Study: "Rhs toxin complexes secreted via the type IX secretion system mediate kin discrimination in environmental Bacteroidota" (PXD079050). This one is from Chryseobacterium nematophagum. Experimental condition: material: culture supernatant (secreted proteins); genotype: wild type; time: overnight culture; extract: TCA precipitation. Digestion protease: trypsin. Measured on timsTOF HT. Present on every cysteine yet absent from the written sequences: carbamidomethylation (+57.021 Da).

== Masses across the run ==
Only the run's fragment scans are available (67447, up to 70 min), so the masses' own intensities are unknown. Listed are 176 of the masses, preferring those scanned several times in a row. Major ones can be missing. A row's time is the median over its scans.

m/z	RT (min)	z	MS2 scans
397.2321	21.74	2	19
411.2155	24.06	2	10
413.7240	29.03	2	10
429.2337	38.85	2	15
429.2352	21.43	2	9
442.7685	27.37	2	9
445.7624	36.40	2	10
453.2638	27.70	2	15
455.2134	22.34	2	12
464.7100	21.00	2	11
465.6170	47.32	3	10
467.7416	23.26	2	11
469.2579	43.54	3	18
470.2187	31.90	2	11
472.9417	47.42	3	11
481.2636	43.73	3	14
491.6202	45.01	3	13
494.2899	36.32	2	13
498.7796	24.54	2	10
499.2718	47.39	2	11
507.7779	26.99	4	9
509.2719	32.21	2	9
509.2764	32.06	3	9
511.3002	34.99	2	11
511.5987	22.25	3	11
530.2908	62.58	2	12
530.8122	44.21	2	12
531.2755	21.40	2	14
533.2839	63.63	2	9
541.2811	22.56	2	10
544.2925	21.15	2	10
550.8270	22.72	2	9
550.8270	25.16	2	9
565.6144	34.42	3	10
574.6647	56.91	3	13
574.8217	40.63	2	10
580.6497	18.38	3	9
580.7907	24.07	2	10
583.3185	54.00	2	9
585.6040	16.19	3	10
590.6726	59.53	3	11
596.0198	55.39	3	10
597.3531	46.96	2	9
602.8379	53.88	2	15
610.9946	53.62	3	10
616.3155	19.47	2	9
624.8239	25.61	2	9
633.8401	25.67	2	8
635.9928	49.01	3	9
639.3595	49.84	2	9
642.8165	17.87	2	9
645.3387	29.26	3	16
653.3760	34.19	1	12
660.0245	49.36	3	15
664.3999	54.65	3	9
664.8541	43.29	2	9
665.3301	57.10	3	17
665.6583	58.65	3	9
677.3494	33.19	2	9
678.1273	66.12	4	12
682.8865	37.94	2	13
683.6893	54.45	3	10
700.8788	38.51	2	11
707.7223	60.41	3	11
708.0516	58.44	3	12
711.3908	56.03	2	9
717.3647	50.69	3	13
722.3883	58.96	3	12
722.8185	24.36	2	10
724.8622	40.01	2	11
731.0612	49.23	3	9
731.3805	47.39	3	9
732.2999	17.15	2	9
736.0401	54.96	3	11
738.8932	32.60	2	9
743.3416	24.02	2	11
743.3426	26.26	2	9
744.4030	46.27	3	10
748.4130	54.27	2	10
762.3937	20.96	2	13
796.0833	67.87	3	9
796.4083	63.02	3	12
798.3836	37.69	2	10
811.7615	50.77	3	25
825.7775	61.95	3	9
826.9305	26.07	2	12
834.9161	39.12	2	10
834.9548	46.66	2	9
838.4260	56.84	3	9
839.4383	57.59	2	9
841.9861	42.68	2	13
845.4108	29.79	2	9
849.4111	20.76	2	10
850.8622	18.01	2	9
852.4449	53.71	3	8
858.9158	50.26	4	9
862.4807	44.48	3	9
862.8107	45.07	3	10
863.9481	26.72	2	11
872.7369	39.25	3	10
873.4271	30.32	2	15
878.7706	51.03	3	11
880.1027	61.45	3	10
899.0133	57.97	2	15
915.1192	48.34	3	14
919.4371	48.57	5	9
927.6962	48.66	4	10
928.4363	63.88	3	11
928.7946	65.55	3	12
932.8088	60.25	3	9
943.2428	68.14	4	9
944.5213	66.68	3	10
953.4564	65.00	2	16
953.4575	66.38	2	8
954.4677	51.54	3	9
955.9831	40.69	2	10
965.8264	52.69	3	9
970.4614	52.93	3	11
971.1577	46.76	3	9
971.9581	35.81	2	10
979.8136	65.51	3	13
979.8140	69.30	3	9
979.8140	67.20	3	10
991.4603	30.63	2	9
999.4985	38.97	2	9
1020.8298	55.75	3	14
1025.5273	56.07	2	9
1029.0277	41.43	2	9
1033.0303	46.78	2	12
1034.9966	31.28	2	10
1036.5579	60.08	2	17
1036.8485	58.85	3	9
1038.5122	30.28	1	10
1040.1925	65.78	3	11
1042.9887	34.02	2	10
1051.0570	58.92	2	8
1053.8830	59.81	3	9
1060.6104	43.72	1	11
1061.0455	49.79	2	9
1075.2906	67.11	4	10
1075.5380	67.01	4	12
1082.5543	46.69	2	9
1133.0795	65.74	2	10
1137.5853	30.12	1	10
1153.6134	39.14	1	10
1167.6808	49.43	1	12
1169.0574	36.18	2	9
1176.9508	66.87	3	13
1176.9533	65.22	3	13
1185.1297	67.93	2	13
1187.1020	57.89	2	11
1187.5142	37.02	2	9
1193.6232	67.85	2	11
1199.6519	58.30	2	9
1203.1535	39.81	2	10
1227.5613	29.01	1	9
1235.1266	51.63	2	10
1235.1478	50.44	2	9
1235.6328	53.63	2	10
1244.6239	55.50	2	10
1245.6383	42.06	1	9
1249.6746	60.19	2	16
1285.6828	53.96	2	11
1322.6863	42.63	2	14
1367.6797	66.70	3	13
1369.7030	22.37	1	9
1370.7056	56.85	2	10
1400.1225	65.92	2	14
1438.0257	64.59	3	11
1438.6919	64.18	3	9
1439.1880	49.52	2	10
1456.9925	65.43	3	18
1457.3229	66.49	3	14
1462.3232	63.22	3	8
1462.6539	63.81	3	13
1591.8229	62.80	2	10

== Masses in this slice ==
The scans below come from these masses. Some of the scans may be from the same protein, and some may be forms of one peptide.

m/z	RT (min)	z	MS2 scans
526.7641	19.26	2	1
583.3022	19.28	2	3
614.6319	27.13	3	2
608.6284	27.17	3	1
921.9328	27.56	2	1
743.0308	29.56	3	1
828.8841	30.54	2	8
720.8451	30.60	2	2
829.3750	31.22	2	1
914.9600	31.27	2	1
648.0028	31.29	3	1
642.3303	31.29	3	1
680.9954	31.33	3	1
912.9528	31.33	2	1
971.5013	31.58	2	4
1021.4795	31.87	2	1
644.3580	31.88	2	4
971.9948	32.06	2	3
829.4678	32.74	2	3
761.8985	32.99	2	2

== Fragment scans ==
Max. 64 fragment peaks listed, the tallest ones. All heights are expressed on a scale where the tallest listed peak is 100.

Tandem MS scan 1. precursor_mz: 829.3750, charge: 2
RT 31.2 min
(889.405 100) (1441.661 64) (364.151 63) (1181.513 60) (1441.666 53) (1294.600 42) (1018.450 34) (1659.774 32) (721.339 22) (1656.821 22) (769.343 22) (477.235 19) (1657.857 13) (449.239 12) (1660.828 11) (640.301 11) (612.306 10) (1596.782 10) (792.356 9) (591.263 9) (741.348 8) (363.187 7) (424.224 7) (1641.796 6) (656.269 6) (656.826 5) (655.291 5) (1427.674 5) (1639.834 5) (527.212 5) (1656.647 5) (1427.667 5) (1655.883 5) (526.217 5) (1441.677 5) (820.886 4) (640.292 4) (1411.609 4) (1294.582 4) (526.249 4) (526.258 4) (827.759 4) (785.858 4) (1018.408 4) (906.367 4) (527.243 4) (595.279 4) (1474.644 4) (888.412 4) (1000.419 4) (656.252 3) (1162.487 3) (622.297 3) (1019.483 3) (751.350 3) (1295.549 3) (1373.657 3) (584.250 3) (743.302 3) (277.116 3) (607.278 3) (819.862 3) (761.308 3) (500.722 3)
Candidate: SEFIYEPHQ[Deamidated]YSEK
Reliability: 98%
Next best: none in contention
Peak annotations: [(363.187, "y3"), (364.151, "b3"), (424.224, "internal FIY"), (449.239, "a4"), (477.235, "b4"), (500.722, "y8-H2O(2+)"), (526.249, "y4"), (591.263, "y9(2+)"), (612.306, "a5"), (640.301, "b5"), (655.291, "y5"), (721.339, "y11(2+)"), (741.348, "a6"), (743.302, "internal PHQ[Deamidated]YSE"), (769.343, "b6"), (785.858, "y12(2+)"), (792.356, "y6"), (889.405, "y7"), (1018.450, "y8"), (1181.513, "y9"), (1294.600, "y10"), (1295.549, "b10"), (1441.666, "y11")]

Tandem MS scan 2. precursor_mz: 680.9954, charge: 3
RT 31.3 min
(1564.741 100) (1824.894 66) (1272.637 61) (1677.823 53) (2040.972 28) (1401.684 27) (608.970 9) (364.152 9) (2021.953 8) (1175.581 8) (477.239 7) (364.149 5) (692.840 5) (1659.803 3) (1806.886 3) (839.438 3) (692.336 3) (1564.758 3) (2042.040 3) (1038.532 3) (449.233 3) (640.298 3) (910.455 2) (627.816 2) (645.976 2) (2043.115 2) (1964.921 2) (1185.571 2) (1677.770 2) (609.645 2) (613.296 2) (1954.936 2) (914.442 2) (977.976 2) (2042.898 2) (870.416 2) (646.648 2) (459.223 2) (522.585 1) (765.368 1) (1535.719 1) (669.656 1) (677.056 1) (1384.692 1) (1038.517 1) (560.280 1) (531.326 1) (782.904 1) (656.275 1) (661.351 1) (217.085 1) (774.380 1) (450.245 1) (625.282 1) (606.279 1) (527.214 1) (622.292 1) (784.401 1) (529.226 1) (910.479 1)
Compared with scan 1, this peptide measures about 383.23 Da heavier. Recurring here: that scan's b3, b4 and b5. Moved by the same mass: that scan's y5 to 1038.517 (y8 here), y6 to 1175.581 (y9 here), y7 to 1272.637 (y10 here), y8 to 1401.684 (y11 here), y9 to 1564.741 (y12 here).
Candidate: SEFIYEPHQYSEKIDR
Reliability: 99%
Next best: none in contention
Peak annotations: [(217.085, "b2"), (364.149, "b3"), (459.223, "b4-H2O"), (477.239, "b4"), (531.326, "y4"), (608.970, "y14(3+)"), (622.292, "b5-H2O"), (627.816, "y10-H2O(2+)"), (640.298, "b5"), (692.336, "y11-H2O(2+)"), (692.840, "y11-H2O(2+) iso1"), (910.455, "y7"), (1038.517, "y8"), (1175.581, "y9"), (1272.637, "y10"), (1401.684, "y11"), (1564.741, "y12"), (1659.803, "y13-H2O"), (1677.823, "y13"), (1806.886, "y14-H2O"), (1824.894, "y14"), (2040.972, "precursor")]

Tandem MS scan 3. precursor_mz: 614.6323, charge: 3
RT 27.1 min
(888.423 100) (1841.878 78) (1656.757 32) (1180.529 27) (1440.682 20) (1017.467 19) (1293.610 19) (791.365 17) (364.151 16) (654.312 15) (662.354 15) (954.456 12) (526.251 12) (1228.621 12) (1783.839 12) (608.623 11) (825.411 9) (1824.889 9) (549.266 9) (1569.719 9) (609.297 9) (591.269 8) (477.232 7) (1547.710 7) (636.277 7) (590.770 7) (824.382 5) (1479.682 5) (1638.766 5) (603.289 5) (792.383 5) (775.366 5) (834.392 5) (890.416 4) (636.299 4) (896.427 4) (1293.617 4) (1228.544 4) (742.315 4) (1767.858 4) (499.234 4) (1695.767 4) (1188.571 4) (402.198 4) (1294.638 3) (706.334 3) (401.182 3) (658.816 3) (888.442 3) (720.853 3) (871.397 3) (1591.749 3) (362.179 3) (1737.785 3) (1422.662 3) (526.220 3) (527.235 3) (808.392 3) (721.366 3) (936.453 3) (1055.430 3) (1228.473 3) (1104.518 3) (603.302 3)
Candidate: GKSEFIYEPHQYSEK
Reliability: 99%
Next best: none in contention
Peak annotations: [(364.151, "internal SEF"), (402.198, "b4"), (477.232, "internal SEFI"), (526.251, "y4"), (549.266, "b5"), (590.770, "y9(2+)"), (591.269, "y9(2+) iso1"), (608.623, "precursor-H2O(3+)"), (636.299, "y5-H2O"), (654.312, "y5"), (658.816, "b11(2+)"), (662.354, "b6"), (720.853, "y11(2+)"), (742.315, "internal PHQYSE"), (791.365, "y6"), (808.392, "b7-NH3"), (825.411, "b7"), (871.397, "y7-NH3"), (888.423, "y7"), (936.453, "b8-H2O"), (954.456, "b8"), (1017.467, "y8"), (1180.529, "y9"), (1188.571, "b10"), (1293.610, "y10"), (1422.662, "y11-H2O"), (1440.682, "y11"), (1479.682, "b12"), (1569.719, "y12"), (1638.766, "y13-H2O"), (1656.757, "y13"), (1695.767, "b14"), (1841.878, "precursor")]

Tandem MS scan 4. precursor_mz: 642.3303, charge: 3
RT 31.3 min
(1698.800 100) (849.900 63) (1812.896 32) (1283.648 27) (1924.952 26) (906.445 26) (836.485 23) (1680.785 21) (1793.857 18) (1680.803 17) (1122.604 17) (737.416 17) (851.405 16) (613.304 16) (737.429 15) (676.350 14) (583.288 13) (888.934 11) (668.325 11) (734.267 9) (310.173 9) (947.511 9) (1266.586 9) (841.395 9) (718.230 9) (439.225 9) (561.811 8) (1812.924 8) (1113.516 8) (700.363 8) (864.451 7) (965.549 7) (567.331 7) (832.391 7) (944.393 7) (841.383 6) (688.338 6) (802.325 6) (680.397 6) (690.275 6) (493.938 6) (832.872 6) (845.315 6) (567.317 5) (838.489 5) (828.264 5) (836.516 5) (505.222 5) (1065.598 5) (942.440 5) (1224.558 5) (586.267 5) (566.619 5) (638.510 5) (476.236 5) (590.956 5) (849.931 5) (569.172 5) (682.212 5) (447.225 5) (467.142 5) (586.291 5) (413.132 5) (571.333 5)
Candidate: IIN[Ammonia-loss]YSNDGTQVGLKEYK
Reliability: 65%
Next best: IINYSN[Ammonia-loss]DGTQVGLKEYK - 5%
The fragments leave the site open.
Peak annotations for the first candidate: [(310.173, "y2"), (439.225, "y3"), (561.811, "y10(2+)"), (567.317, "y4"), (676.350, "y12(2+)"), (680.397, "y5"), (688.338, "b6"), (737.416, "y6"), (836.485, "y7"), (841.383, "y15-NH3(2+)"), (849.900, "y15(2+)"), (906.445, "y16(2+)"), (944.393, "b9-NH3"), (947.511, "y8-NH3"), (1065.598, "y9"), (1122.604, "y10"), (1680.785, "y15-H2O"), (1698.800, "y15"), (1793.857, "y16-H2O")]

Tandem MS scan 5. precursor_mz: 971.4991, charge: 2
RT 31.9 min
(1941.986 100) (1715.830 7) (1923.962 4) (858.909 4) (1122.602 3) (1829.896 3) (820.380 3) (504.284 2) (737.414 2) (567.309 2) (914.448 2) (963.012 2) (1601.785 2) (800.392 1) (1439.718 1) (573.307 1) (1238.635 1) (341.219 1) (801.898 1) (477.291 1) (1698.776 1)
Candidate: IINYSNDGTQVGLKEYK
Reliability: 90%
Next best: none in contention
Peak annotations: [(341.219, "b3"), (504.284, "b4"), (567.309, "y4"), (573.307, "b5-H2O"), (737.414, "y6"), (820.380, "b7"), (1122.602, "y10"), (1601.785, "y14"), (1698.776, "y15-NH3"), (1715.830, "y15"), (1941.986, "precursor")]

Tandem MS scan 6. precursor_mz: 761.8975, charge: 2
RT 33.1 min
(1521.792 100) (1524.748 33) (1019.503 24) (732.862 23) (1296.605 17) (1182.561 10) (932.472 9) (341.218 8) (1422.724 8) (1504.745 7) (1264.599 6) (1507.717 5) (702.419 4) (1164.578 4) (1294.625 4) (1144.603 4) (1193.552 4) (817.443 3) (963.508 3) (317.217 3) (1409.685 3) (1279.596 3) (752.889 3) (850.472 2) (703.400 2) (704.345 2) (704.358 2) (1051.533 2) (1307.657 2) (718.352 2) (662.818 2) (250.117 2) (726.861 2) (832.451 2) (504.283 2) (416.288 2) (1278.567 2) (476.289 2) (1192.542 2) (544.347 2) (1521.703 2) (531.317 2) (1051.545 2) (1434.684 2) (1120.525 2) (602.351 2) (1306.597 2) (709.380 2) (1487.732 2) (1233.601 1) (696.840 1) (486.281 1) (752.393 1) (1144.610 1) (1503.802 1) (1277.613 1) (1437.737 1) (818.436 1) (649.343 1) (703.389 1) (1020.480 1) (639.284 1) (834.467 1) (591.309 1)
Compared with scan 5, the neutral mass is about 419.20 Da lighter. Shared peaks include that scan's b3 and b4. Shifted by that mass: that scan's y14 to 1182.561 (y11 here), y15 to 1296.605 (y12 here).
Candidate: IINYSN[Deamidated]DGTQVGLK
Reliability: 95%
Next best: none in contention
Peak annotations: [(317.217, "y3"), (341.218, "b3"), (416.288, "y4"), (476.289, "a4"), (504.283, "b4"), (544.347, "y5"), (591.309, "b5"), (696.840, "y13-NH3(2+)"), (702.419, "y7"), (752.889, "precursor-H2O(2+)"), (817.443, "y8"), (932.472, "y9"), (1019.503, "y10"), (1182.561, "y11"), (1279.596, "y12-NH3"), (1296.605, "y12"), (1409.685, "y13")]

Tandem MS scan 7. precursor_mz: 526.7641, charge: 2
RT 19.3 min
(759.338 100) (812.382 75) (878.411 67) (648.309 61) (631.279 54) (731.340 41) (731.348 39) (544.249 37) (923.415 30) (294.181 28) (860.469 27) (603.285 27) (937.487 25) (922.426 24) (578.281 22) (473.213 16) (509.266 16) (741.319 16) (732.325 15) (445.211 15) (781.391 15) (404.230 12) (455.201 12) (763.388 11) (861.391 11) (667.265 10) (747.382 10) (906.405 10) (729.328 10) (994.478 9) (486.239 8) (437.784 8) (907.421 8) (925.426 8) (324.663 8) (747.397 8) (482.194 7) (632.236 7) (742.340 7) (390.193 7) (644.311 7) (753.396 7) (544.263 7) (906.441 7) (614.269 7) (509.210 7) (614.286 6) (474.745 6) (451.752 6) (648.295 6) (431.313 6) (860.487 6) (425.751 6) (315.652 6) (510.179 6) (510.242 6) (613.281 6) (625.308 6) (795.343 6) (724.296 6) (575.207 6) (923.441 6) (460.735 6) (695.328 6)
Candidate: DRNSASQFK
Reliability: 99%
Next best: none in contention
Peak annotations: [(294.181, "y2"), (404.230, "y3-H2O"), (455.201, "b4-H2O"), (460.735, "y8-NH3(2+)"), (473.213, "b4"), (509.266, "y4"), (544.249, "b5"), (603.285, "a6"), (631.279, "b6"), (731.340, "a7"), (759.338, "b7"), (781.391, "y7"), (878.411, "a8"), (906.405, "b8"), (937.487, "y8")]

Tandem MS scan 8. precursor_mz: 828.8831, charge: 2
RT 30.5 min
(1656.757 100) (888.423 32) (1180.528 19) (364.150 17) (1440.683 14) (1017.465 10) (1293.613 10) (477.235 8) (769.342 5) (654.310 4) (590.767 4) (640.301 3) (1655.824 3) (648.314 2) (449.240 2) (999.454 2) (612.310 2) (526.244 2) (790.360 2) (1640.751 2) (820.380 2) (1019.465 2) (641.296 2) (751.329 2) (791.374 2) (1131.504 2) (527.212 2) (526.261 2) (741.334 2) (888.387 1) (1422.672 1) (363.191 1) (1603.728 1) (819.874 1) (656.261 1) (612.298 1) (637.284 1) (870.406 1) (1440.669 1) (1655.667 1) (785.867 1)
Compared with scan 1, the neutral mass is about 0.98 Da lighter. Shared peaks include that scan's b3, b4, b5, b6 and y3. Moved by the same mass: that scan's y5 to 654.310, y6 to 791.374, y7 to 888.423, y8 to 1017.465, y9 to 1180.528.
Candidate: SEFIYEPHQYSEK
Reliability: 99%
Next best: none in contention
Peak annotations: [(363.191, "y3"), (364.150, "b3"), (449.240, "a4"), (477.235, "b4"), (526.244, "internal PHQY"), (590.767, "y9(2+)"), (637.284, "y5-NH3"), (640.301, "b5"), (654.310, "y5"), (751.329, "b6-H2O"), (769.342, "b6"), (791.374, "y6"), (819.874, "precursor-H2O(2+)"), (820.380, "precursor-H2O(2+) iso1"), (870.406, "y7-H2O"), (888.423, "y7"), (999.454, "y8-H2O"), (1017.465, "y8"), (1131.504, "b9"), (1180.528, "y9"), (1293.613, "y10"), (1422.672, "y11-H2O"), (1440.683, "y11"), (1656.757, "precursor")]

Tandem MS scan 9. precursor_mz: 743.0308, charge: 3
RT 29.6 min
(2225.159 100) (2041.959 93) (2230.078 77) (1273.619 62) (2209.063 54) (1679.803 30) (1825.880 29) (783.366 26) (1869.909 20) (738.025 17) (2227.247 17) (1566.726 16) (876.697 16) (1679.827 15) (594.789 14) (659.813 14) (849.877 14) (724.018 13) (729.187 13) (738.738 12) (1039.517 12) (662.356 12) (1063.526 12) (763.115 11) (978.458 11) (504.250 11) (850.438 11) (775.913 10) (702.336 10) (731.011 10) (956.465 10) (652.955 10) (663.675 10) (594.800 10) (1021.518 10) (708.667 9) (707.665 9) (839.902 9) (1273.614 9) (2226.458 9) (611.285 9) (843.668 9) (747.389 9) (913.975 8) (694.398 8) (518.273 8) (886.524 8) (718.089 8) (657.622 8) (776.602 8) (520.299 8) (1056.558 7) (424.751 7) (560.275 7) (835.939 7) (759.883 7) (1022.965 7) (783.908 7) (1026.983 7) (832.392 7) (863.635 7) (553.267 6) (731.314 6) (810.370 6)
Against scan 3, the neutral mass is about 385.20 Da heavier. Recurring here: scan 3's b6. Shifted by that mass, divided by the ion's charge: scan 3's y5 to 1039.517 (y8 here), y7 to 1273.619 (y10 here), y9(2+) to 783.366 (y12(2+) here), y11 to 1825.880 (y14 here), y13 to 2041.959 (y16 here).
Candidate: GKSEFIYEPHQ[Deamidated]YSEKIDR
Reliability: 85%
Next best: none in contention
Peak annotations: [(553.267, "internal EFIY"), (594.789, "b10(2+)"), (662.356, "b6"), (724.018, "y17(3+)"), (783.366, "y12(2+)"), (839.902, "y13(2+)"), (1026.983, "b17(2+)"), (1039.517, "y8"), (1273.619, "y10"), (1825.880, "y14"), (2041.959, "y16")]

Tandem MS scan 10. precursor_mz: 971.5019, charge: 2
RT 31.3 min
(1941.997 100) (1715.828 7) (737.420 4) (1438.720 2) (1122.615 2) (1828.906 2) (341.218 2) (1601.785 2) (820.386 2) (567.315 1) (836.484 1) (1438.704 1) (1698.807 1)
The same precursor as scan 5. Recurring here: that scan's b3, b7, y4, y6, y10, y14 and y15.
Candidate: IINYSNDGTQVGLKEYK
Reliability: 99%
Next best: none in contention
Peak annotations: [(341.218, "b3"), (567.315, "y4"), (737.420, "y6"), (820.386, "b7"), (836.484, "y7"), (1122.615, "y10"), (1438.720, "y13"), (1601.785, "y14"), (1698.807, "y15-NH3"), (1715.828, "y15"), (1828.906, "y16"), (1941.997, "precursor")]

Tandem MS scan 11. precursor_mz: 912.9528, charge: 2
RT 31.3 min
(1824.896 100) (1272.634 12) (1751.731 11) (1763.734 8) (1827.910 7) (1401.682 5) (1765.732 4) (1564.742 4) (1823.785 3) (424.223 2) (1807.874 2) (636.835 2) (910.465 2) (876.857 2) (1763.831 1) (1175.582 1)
Against scan 2, this peptide measures about 216.07 Da lighter. Recurring here: that scan's y7, y9, y10, y11 and y12. Shifted by that mass: scan 2's b5 to 424.223 (b3 here).
Candidate: FIYEPHQYSEKIDR
Reliability: 90%
Next best: none in contention
Peak annotations: [(424.223, "b3"), (910.465, "y7"), (1175.582, "y9"), (1272.634, "y10"), (1401.682, "y11"), (1564.742, "y12"), (1824.896, "precursor")]

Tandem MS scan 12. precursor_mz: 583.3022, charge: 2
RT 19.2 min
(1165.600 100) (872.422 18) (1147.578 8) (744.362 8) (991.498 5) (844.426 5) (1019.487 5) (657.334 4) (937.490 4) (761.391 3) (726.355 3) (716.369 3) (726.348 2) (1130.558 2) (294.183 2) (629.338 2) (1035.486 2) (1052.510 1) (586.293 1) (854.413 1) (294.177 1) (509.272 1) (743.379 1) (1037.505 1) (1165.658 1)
Compared with scan 7, this peptide measures about 113.08 Da heavier. The peaks in common include that scan's y2, y4 and y8. Shifted by that mass: scan 7's b4 to 586.293 (b5 here), b5 to 657.334 (b6 here), b6 to 744.362 (b7 here), b7 to 872.422 (b8 here), b8 to 1019.487 (b9 here).
Candidate: IDRNSASQFK
Reliability: 99%
Next best: none in contention
Peak annotations: [(294.183, "y2"), (509.272, "y4"), (586.293, "b5"), (629.338, "a6"), (657.334, "b6"), (716.369, "a7"), (726.355, "b7-H2O"), (744.362, "b7"), (844.426, "a8"), (854.413, "b8-H2O"), (872.422, "b8"), (937.490, "y8"), (991.498, "a9"), (1019.487, "b9"), (1035.486, "y9-NH3"), (1052.510, "y9"), (1165.600, "precursor")]

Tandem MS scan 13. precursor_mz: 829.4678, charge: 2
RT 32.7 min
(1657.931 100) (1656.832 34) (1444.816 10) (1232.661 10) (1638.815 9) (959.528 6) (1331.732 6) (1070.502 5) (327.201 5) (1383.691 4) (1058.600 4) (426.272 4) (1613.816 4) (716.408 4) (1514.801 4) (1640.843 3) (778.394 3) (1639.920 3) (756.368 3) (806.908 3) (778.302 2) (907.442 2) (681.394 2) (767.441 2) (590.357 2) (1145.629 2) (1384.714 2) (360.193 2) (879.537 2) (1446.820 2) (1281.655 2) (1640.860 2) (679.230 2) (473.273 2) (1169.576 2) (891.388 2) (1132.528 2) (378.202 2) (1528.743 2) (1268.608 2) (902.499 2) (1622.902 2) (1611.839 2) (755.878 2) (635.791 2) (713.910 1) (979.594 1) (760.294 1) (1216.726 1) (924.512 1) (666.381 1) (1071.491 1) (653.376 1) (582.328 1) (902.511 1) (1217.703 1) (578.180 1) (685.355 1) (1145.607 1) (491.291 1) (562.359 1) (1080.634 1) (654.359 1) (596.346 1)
Candidate: NVLVSSVGSVGGGRIQ[Deamidated]K
Reliability: 70%
Next best: NVLVSSVGSVGGGR[Deamidated]IQK - 15%
The fragments leave the site open.
Peak annotations for the first candidate: [(327.201, "b3"), (426.272, "b4"), (582.328, "b6-H2O"), (681.394, "b7-H2O"), (713.910, "y15-H2O(2+)"), (716.408, "y7"), (902.511, "y9"), (924.512, "b10-H2O"), (959.528, "y10"), (1058.600, "y11"), (1145.629, "y12"), (1232.661, "y13"), (1331.732, "y14"), (1444.816, "y15"), (1657.931, "precursor")]

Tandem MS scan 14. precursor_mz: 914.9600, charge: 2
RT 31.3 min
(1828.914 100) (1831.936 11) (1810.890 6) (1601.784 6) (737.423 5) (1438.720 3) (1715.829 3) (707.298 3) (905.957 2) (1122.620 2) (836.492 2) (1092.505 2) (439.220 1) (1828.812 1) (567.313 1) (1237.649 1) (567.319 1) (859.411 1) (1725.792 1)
Compared with scan 5, this peptide measures about 113.08 Da lighter. Shared peaks include scan 5's y4, y6, y10, y14 and y15. Shifted by that mass: scan 5's b7 to 707.298 (b6 here).
Candidate: INYSNDGTQVGLKEYK
Reliability: 99%
Next best: none in contention
Peak annotations: [(439.220, "y3"), (567.313, "y4"), (707.298, "b6"), (737.423, "y6"), (836.492, "y7"), (905.957, "precursor-H2O(2+)"), (1092.505, "b10"), (1122.620, "y10"), (1237.649, "y11"), (1438.720, "y13"), (1601.784, "y14"), (1715.829, "y15"), (1828.914, "precursor")]

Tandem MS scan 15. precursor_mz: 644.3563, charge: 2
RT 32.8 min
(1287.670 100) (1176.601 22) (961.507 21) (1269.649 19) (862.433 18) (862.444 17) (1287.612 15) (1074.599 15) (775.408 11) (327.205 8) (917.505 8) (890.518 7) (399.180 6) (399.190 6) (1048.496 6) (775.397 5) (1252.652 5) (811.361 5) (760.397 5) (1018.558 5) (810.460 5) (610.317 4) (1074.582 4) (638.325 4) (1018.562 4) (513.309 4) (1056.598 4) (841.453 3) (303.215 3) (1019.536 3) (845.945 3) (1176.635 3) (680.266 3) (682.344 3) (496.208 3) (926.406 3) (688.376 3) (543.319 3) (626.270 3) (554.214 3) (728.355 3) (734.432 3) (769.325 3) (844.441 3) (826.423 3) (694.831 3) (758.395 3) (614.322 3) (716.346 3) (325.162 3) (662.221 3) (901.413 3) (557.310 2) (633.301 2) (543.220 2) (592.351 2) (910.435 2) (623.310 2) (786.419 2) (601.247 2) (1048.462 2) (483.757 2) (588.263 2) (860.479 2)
Candidate: NVLVSSVGSVGGGR
Reliability: 90%
Next best: none in contention
Peak annotations: [(327.205, "b3"), (513.309, "b5"), (688.376, "y8"), (775.408, "y9"), (826.423, "b9-NH3"), (844.441, "y10-H2O"), (862.433, "y10"), (961.507, "y11"), (1056.598, "y12-H2O"), (1074.582, "y12")]

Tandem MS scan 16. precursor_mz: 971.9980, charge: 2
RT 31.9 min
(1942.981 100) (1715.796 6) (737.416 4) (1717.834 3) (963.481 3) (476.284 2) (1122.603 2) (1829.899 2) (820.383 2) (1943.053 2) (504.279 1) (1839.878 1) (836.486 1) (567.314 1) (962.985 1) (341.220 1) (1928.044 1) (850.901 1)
Candidate: IINYSNDGTQVGLKEYK via the M+1 peak
Reliability: 85%
Next best: none in contention
Peak annotations: [(341.220, "b3"), (476.284, "a4"), (504.279, "b4"), (567.314, "y4"), (737.416, "y6"), (820.383, "b7"), (836.486, "y7"), (962.985, "precursor-NH3(2+)"), (963.481, "precursor-NH3(2+) iso1"), (1122.603, "y10"), (1715.796, "y15")]

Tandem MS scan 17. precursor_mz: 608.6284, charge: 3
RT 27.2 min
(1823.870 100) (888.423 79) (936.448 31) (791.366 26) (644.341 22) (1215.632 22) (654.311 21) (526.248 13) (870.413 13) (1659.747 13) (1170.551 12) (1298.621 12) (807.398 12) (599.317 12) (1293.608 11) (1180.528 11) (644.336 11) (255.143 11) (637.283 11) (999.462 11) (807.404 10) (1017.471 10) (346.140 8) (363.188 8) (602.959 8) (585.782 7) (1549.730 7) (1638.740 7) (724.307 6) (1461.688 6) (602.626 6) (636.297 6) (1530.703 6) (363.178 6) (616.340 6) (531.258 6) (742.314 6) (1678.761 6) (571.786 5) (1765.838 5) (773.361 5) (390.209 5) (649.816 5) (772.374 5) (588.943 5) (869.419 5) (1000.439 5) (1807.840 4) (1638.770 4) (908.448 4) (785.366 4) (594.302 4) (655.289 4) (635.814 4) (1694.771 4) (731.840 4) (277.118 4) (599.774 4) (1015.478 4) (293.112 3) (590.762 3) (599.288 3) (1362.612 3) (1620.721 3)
Relative to scan 3, this peptide measures about 18.01 Da lighter. Recurring here: scan 3's y4, y5, y6, y7, y8, y9, y9(2+) and y10. Moved by the same mass: scan 3's b5 to 531.258, b6 to 644.341, b7 to 807.404, b8 to 936.448, b10 to 1170.551.
Candidate: GKS[Dehydrated]EFIYEPHQYSEK
Reliability: 80%
Next best: GKSE[Dehydrated]FIYEPHQYSEK - 5%
The fragments leave the site open.
Peak annotations for the first candidate: [(255.143, "b3"), (277.118, "internal EF"), (293.112, "internal YE"), (346.140, "internal S[Dehydrated]EF"), (363.178, "internal PHQ"), (363.188, "y3"), (526.248, "y4"), (531.258, "b5"), (585.782, "b10(2+)"), (590.762, "y9(2+)"), (602.626, "precursor-H2O(3+)"), (602.959, "precursor-NH3(3+)"), (636.297, "y5-H2O"), (637.283, "y5-NH3"), (644.341, "b6"), (649.816, "b11(2+)"), (654.311, "y5"), (742.314, "internal PHQYSE"), (773.361, "y6-H2O"), (785.366, "y12(2+)"), (791.366, "y6"), (807.404, "b7"), (870.413, "y7-H2O"), (888.423, "y7"), (908.448, "a8"), (936.448, "b8"), (999.462, "y8-H2O"), (1000.439, "y8-NH3"), (1015.478, "b9-H2O"), (1017.471, "y8"), (1170.551, "b10"), (1180.528, "y9"), (1293.608, "y10"), (1298.621, "b11"), (1461.688, "b12"), (1530.703, "b13-H2O"), (1620.721, "y13-H2O"), (1638.740, "y13"), (1659.747, "b14-H2O"), (1823.870, "precursor")]

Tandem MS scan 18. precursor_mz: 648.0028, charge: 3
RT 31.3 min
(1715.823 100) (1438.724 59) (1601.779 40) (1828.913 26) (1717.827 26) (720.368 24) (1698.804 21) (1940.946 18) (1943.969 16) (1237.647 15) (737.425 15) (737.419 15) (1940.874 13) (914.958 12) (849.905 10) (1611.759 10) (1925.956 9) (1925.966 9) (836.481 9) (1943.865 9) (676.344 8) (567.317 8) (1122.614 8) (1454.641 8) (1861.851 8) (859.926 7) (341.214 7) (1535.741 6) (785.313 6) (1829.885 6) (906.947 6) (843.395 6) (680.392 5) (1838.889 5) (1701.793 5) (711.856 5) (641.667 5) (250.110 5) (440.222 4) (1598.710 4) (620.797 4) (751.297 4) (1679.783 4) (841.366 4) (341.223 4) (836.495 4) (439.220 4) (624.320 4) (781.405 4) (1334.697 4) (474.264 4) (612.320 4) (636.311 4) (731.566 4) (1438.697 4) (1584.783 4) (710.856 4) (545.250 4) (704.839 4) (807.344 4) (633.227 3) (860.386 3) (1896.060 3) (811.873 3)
Same neutral mass as scan 10, in a different charge state and at about the same time. Shared peaks include that scan's y4, y6, y7, y10, y13, y14, y15 and y16.
Candidate: IINYSNDGTQVGLKEYK
Reliability: 99%
Next best: none in contention
Peak annotations: [(341.214, "b3"), (439.220, "y3"), (474.264, "y8-NH3(2+)"), (567.317, "y4"), (676.344, "y12(2+)"), (680.392, "y5"), (710.856, "y13-H2O(2+)"), (737.419, "y6"), (836.481, "y7"), (849.905, "y15-NH3(2+)"), (860.386, "b8-NH3"), (914.958, "y16(2+)"), (1122.614, "y10"), (1237.647, "y11"), (1438.724, "y13"), (1584.783, "y14-NH3"), (1601.779, "y14"), (1698.804, "y15-NH3"), (1715.823, "y15"), (1828.913, "y16")]

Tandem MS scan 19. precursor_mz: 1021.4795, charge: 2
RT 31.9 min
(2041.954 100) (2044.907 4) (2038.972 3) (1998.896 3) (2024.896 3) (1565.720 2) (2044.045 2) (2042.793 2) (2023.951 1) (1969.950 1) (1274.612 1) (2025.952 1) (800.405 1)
Candidate: SEFIYEPHQ[Deamidated]YSEKIDR
Reliability: 40%
Next best: none in contention
Peak annotations: [(1565.720, "y12"), (2041.954, "precursor")]

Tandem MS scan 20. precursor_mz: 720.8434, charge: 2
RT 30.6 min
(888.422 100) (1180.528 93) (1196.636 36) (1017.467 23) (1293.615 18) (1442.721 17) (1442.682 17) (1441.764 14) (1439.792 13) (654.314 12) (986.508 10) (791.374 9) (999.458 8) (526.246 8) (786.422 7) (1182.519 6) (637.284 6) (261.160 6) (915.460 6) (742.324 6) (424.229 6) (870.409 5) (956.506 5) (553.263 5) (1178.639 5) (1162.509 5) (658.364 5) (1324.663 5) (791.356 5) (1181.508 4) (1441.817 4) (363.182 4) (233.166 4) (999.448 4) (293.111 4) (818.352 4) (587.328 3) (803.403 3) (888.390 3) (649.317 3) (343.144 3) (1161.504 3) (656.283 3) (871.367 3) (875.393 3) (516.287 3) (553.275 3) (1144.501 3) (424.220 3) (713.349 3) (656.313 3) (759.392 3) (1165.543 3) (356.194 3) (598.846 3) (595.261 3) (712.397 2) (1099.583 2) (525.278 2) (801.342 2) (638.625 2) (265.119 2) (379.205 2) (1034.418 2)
Against scan 8, this peptide measures about 216.08 Da lighter. Shared peaks include scan 8's y3, y5, y6, y7, y8, y9 and y10. Shifted by that mass: that scan's b4 to 261.160 (b2 here), b5 to 424.220 (b3 here), b6 to 553.263 (b4 here).
Candidate: FIYEPHQYSEK
Reliability: 99%
Next best: none in contention
Peak annotations: [(233.166, "a2"), (261.160, "b2"), (265.119, "internal YE-CO"), (293.111, "internal YE"), (363.182, "y3"), (424.220, "b3"), (526.246, "y4"), (553.263, "b4"), (637.284, "y5-NH3"), (654.314, "y5"), (791.374, "y6"), (870.409, "y7-H2O"), (888.422, "y7"), (999.448, "y8-H2O"), (1017.467, "y8"), (1162.509, "y9-H2O"), (1165.543, "b9"), (1180.528, "y9"), (1293.615, "y10")]

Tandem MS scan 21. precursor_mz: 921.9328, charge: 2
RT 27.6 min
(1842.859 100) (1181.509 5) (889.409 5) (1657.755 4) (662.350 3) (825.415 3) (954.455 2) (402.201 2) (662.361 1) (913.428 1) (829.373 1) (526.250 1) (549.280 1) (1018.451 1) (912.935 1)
Relative to scan 3, the neutral mass is about 0.98 Da heavier. The peaks in common include scan 3's b4, b6, b7, b8 and y4. Shifted by that mass: scan 3's y7 to 889.409, y8 to 1018.451, y9 to 1181.509, y13 to 1657.755.
Candidate: GKSEFIYEPHQ[Deamidated]YSEK
Reliability: 85%
Next best: none in contention
Peak annotations: [(402.201, "b4"), (526.250, "y4"), (662.350, "b6"), (825.415, "b7"), (829.373, "y13(2+)"), (889.409, "y7"), (912.935, "precursor-H2O(2+)"), (913.428, "precursor-NH3(2+)"), (954.455, "b8"), (1018.451, "y8"), (1181.509, "y9"), (1657.755, "y13"), (1842.859, "precursor")]

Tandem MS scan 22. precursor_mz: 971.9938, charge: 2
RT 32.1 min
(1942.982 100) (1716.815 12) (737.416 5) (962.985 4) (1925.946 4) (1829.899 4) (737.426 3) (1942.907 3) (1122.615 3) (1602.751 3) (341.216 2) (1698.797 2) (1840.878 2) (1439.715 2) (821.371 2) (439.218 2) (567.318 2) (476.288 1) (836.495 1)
Compared with scan 10, this peptide measures about 0.98 Da heavier. The peaks in common include scan 10's b3, y4, y6, y7 and y10. Moved by the same mass: that scan's b7 to 821.371, y13 to 1439.715, y14 to 1602.751, y15 to 1716.815, y16 to 1829.899.
Candidate: IINYSN[Deamidated]DGTQVGLKEYK
Reliability: 90%
Next best: none in contention
Peak annotations: [(341.216, "b3"), (439.218, "y3"), (567.318, "y4"), (737.416, "y6"), (821.371, "b7"), (836.495, "y7"), (962.985, "precursor-H2O(2+)"), (1122.615, "y10"), (1439.715, "y13"), (1602.751, "y14"), (1698.797, "y15-H2O"), (1716.815, "y15"), (1829.899, "y16"), (1942.982, "precursor")]

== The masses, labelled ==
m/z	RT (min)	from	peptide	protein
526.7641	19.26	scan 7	DRNSASQFK	RHS repeat protein (A0A3M7L862)
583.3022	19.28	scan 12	IDRNSASQFK	RHS repeat protein (A0A3M7L862)
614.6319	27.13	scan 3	GKSEFIYEPHQYSEK	RHS repeat protein (A0A3M7L862)
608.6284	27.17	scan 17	GKS[Dehydrated]EFIYEPHQYSEK (site uncertain)	RHS repeat protein (A0A3M7L862)
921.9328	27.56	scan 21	GKSEFIYEPHQ[Deamidated]YSEK	RHS repeat protein (A0A3M7L862)
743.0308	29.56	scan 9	GKSEFIYEPHQ[Deamidated]YSEKIDR	RHS repeat protein (A0A3M7L862)
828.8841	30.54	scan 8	SEFIYEPHQYSEK	RHS repeat protein (A0A3M7L862)
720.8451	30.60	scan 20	FIYEPHQYSEK	RHS repeat protein (A0A3M7L862)
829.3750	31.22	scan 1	SEFIYEPHQ[Deamidated]YSEK	RHS repeat protein (A0A3M7L862)
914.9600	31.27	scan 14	INYSNDGTQVGLKEYK	RHS repeat protein (A0A3M7L862)
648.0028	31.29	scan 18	IINYSNDGTQVGLKEYK	RHS repeat protein (A0A3M7L862)
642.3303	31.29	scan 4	IIN[Ammonia-loss]YSNDGTQVGLKEYK (uncertain)	RHS repeat protein (A0A3M7L862), if the peptide is right
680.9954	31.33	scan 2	SEFIYEPHQYSEKIDR	RHS repeat protein (A0A3M7L862)
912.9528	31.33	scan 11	FIYEPHQYSEKIDR	RHS repeat protein (A0A3M7L862)
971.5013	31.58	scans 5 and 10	IINYSNDGTQVGLKEYK	RHS repeat protein (A0A3M7L862)
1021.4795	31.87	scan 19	SEFIYEPHQ[Deamidated]YSEKIDR (only a guess)	RHS repeat protein (A0A3M7L862), if the peptide is right
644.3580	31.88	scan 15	NVLVSSVGSVGGGR	RHS repeat protein (A0A3M7L862)
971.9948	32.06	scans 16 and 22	IINYSN[Deamidated]DGTQVGLKEYK	RHS repeat protein (A0A3M7L862)
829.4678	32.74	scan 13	NVLVSSVGSVGGGRIQ[Deamidated]K (site uncertain)	RHS repeat protein (A0A3M7L862)
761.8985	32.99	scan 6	IINYSN[Deamidated]DGTQVGLK	RHS repeat protein (A0A3M7L862)

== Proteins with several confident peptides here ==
- Scans 1, 2, 3, 5, 6, 7, 8, 9, 10, 11, 12, 13, 14, 15, 16, 17, 18, 20, 21 and 22: 13 peptides of RHS repeat protein (D1632_15390, A0A3M7L862). These scans cover residues 522-580 of its 1014 residues. Scans 4 and 19 may belong here too.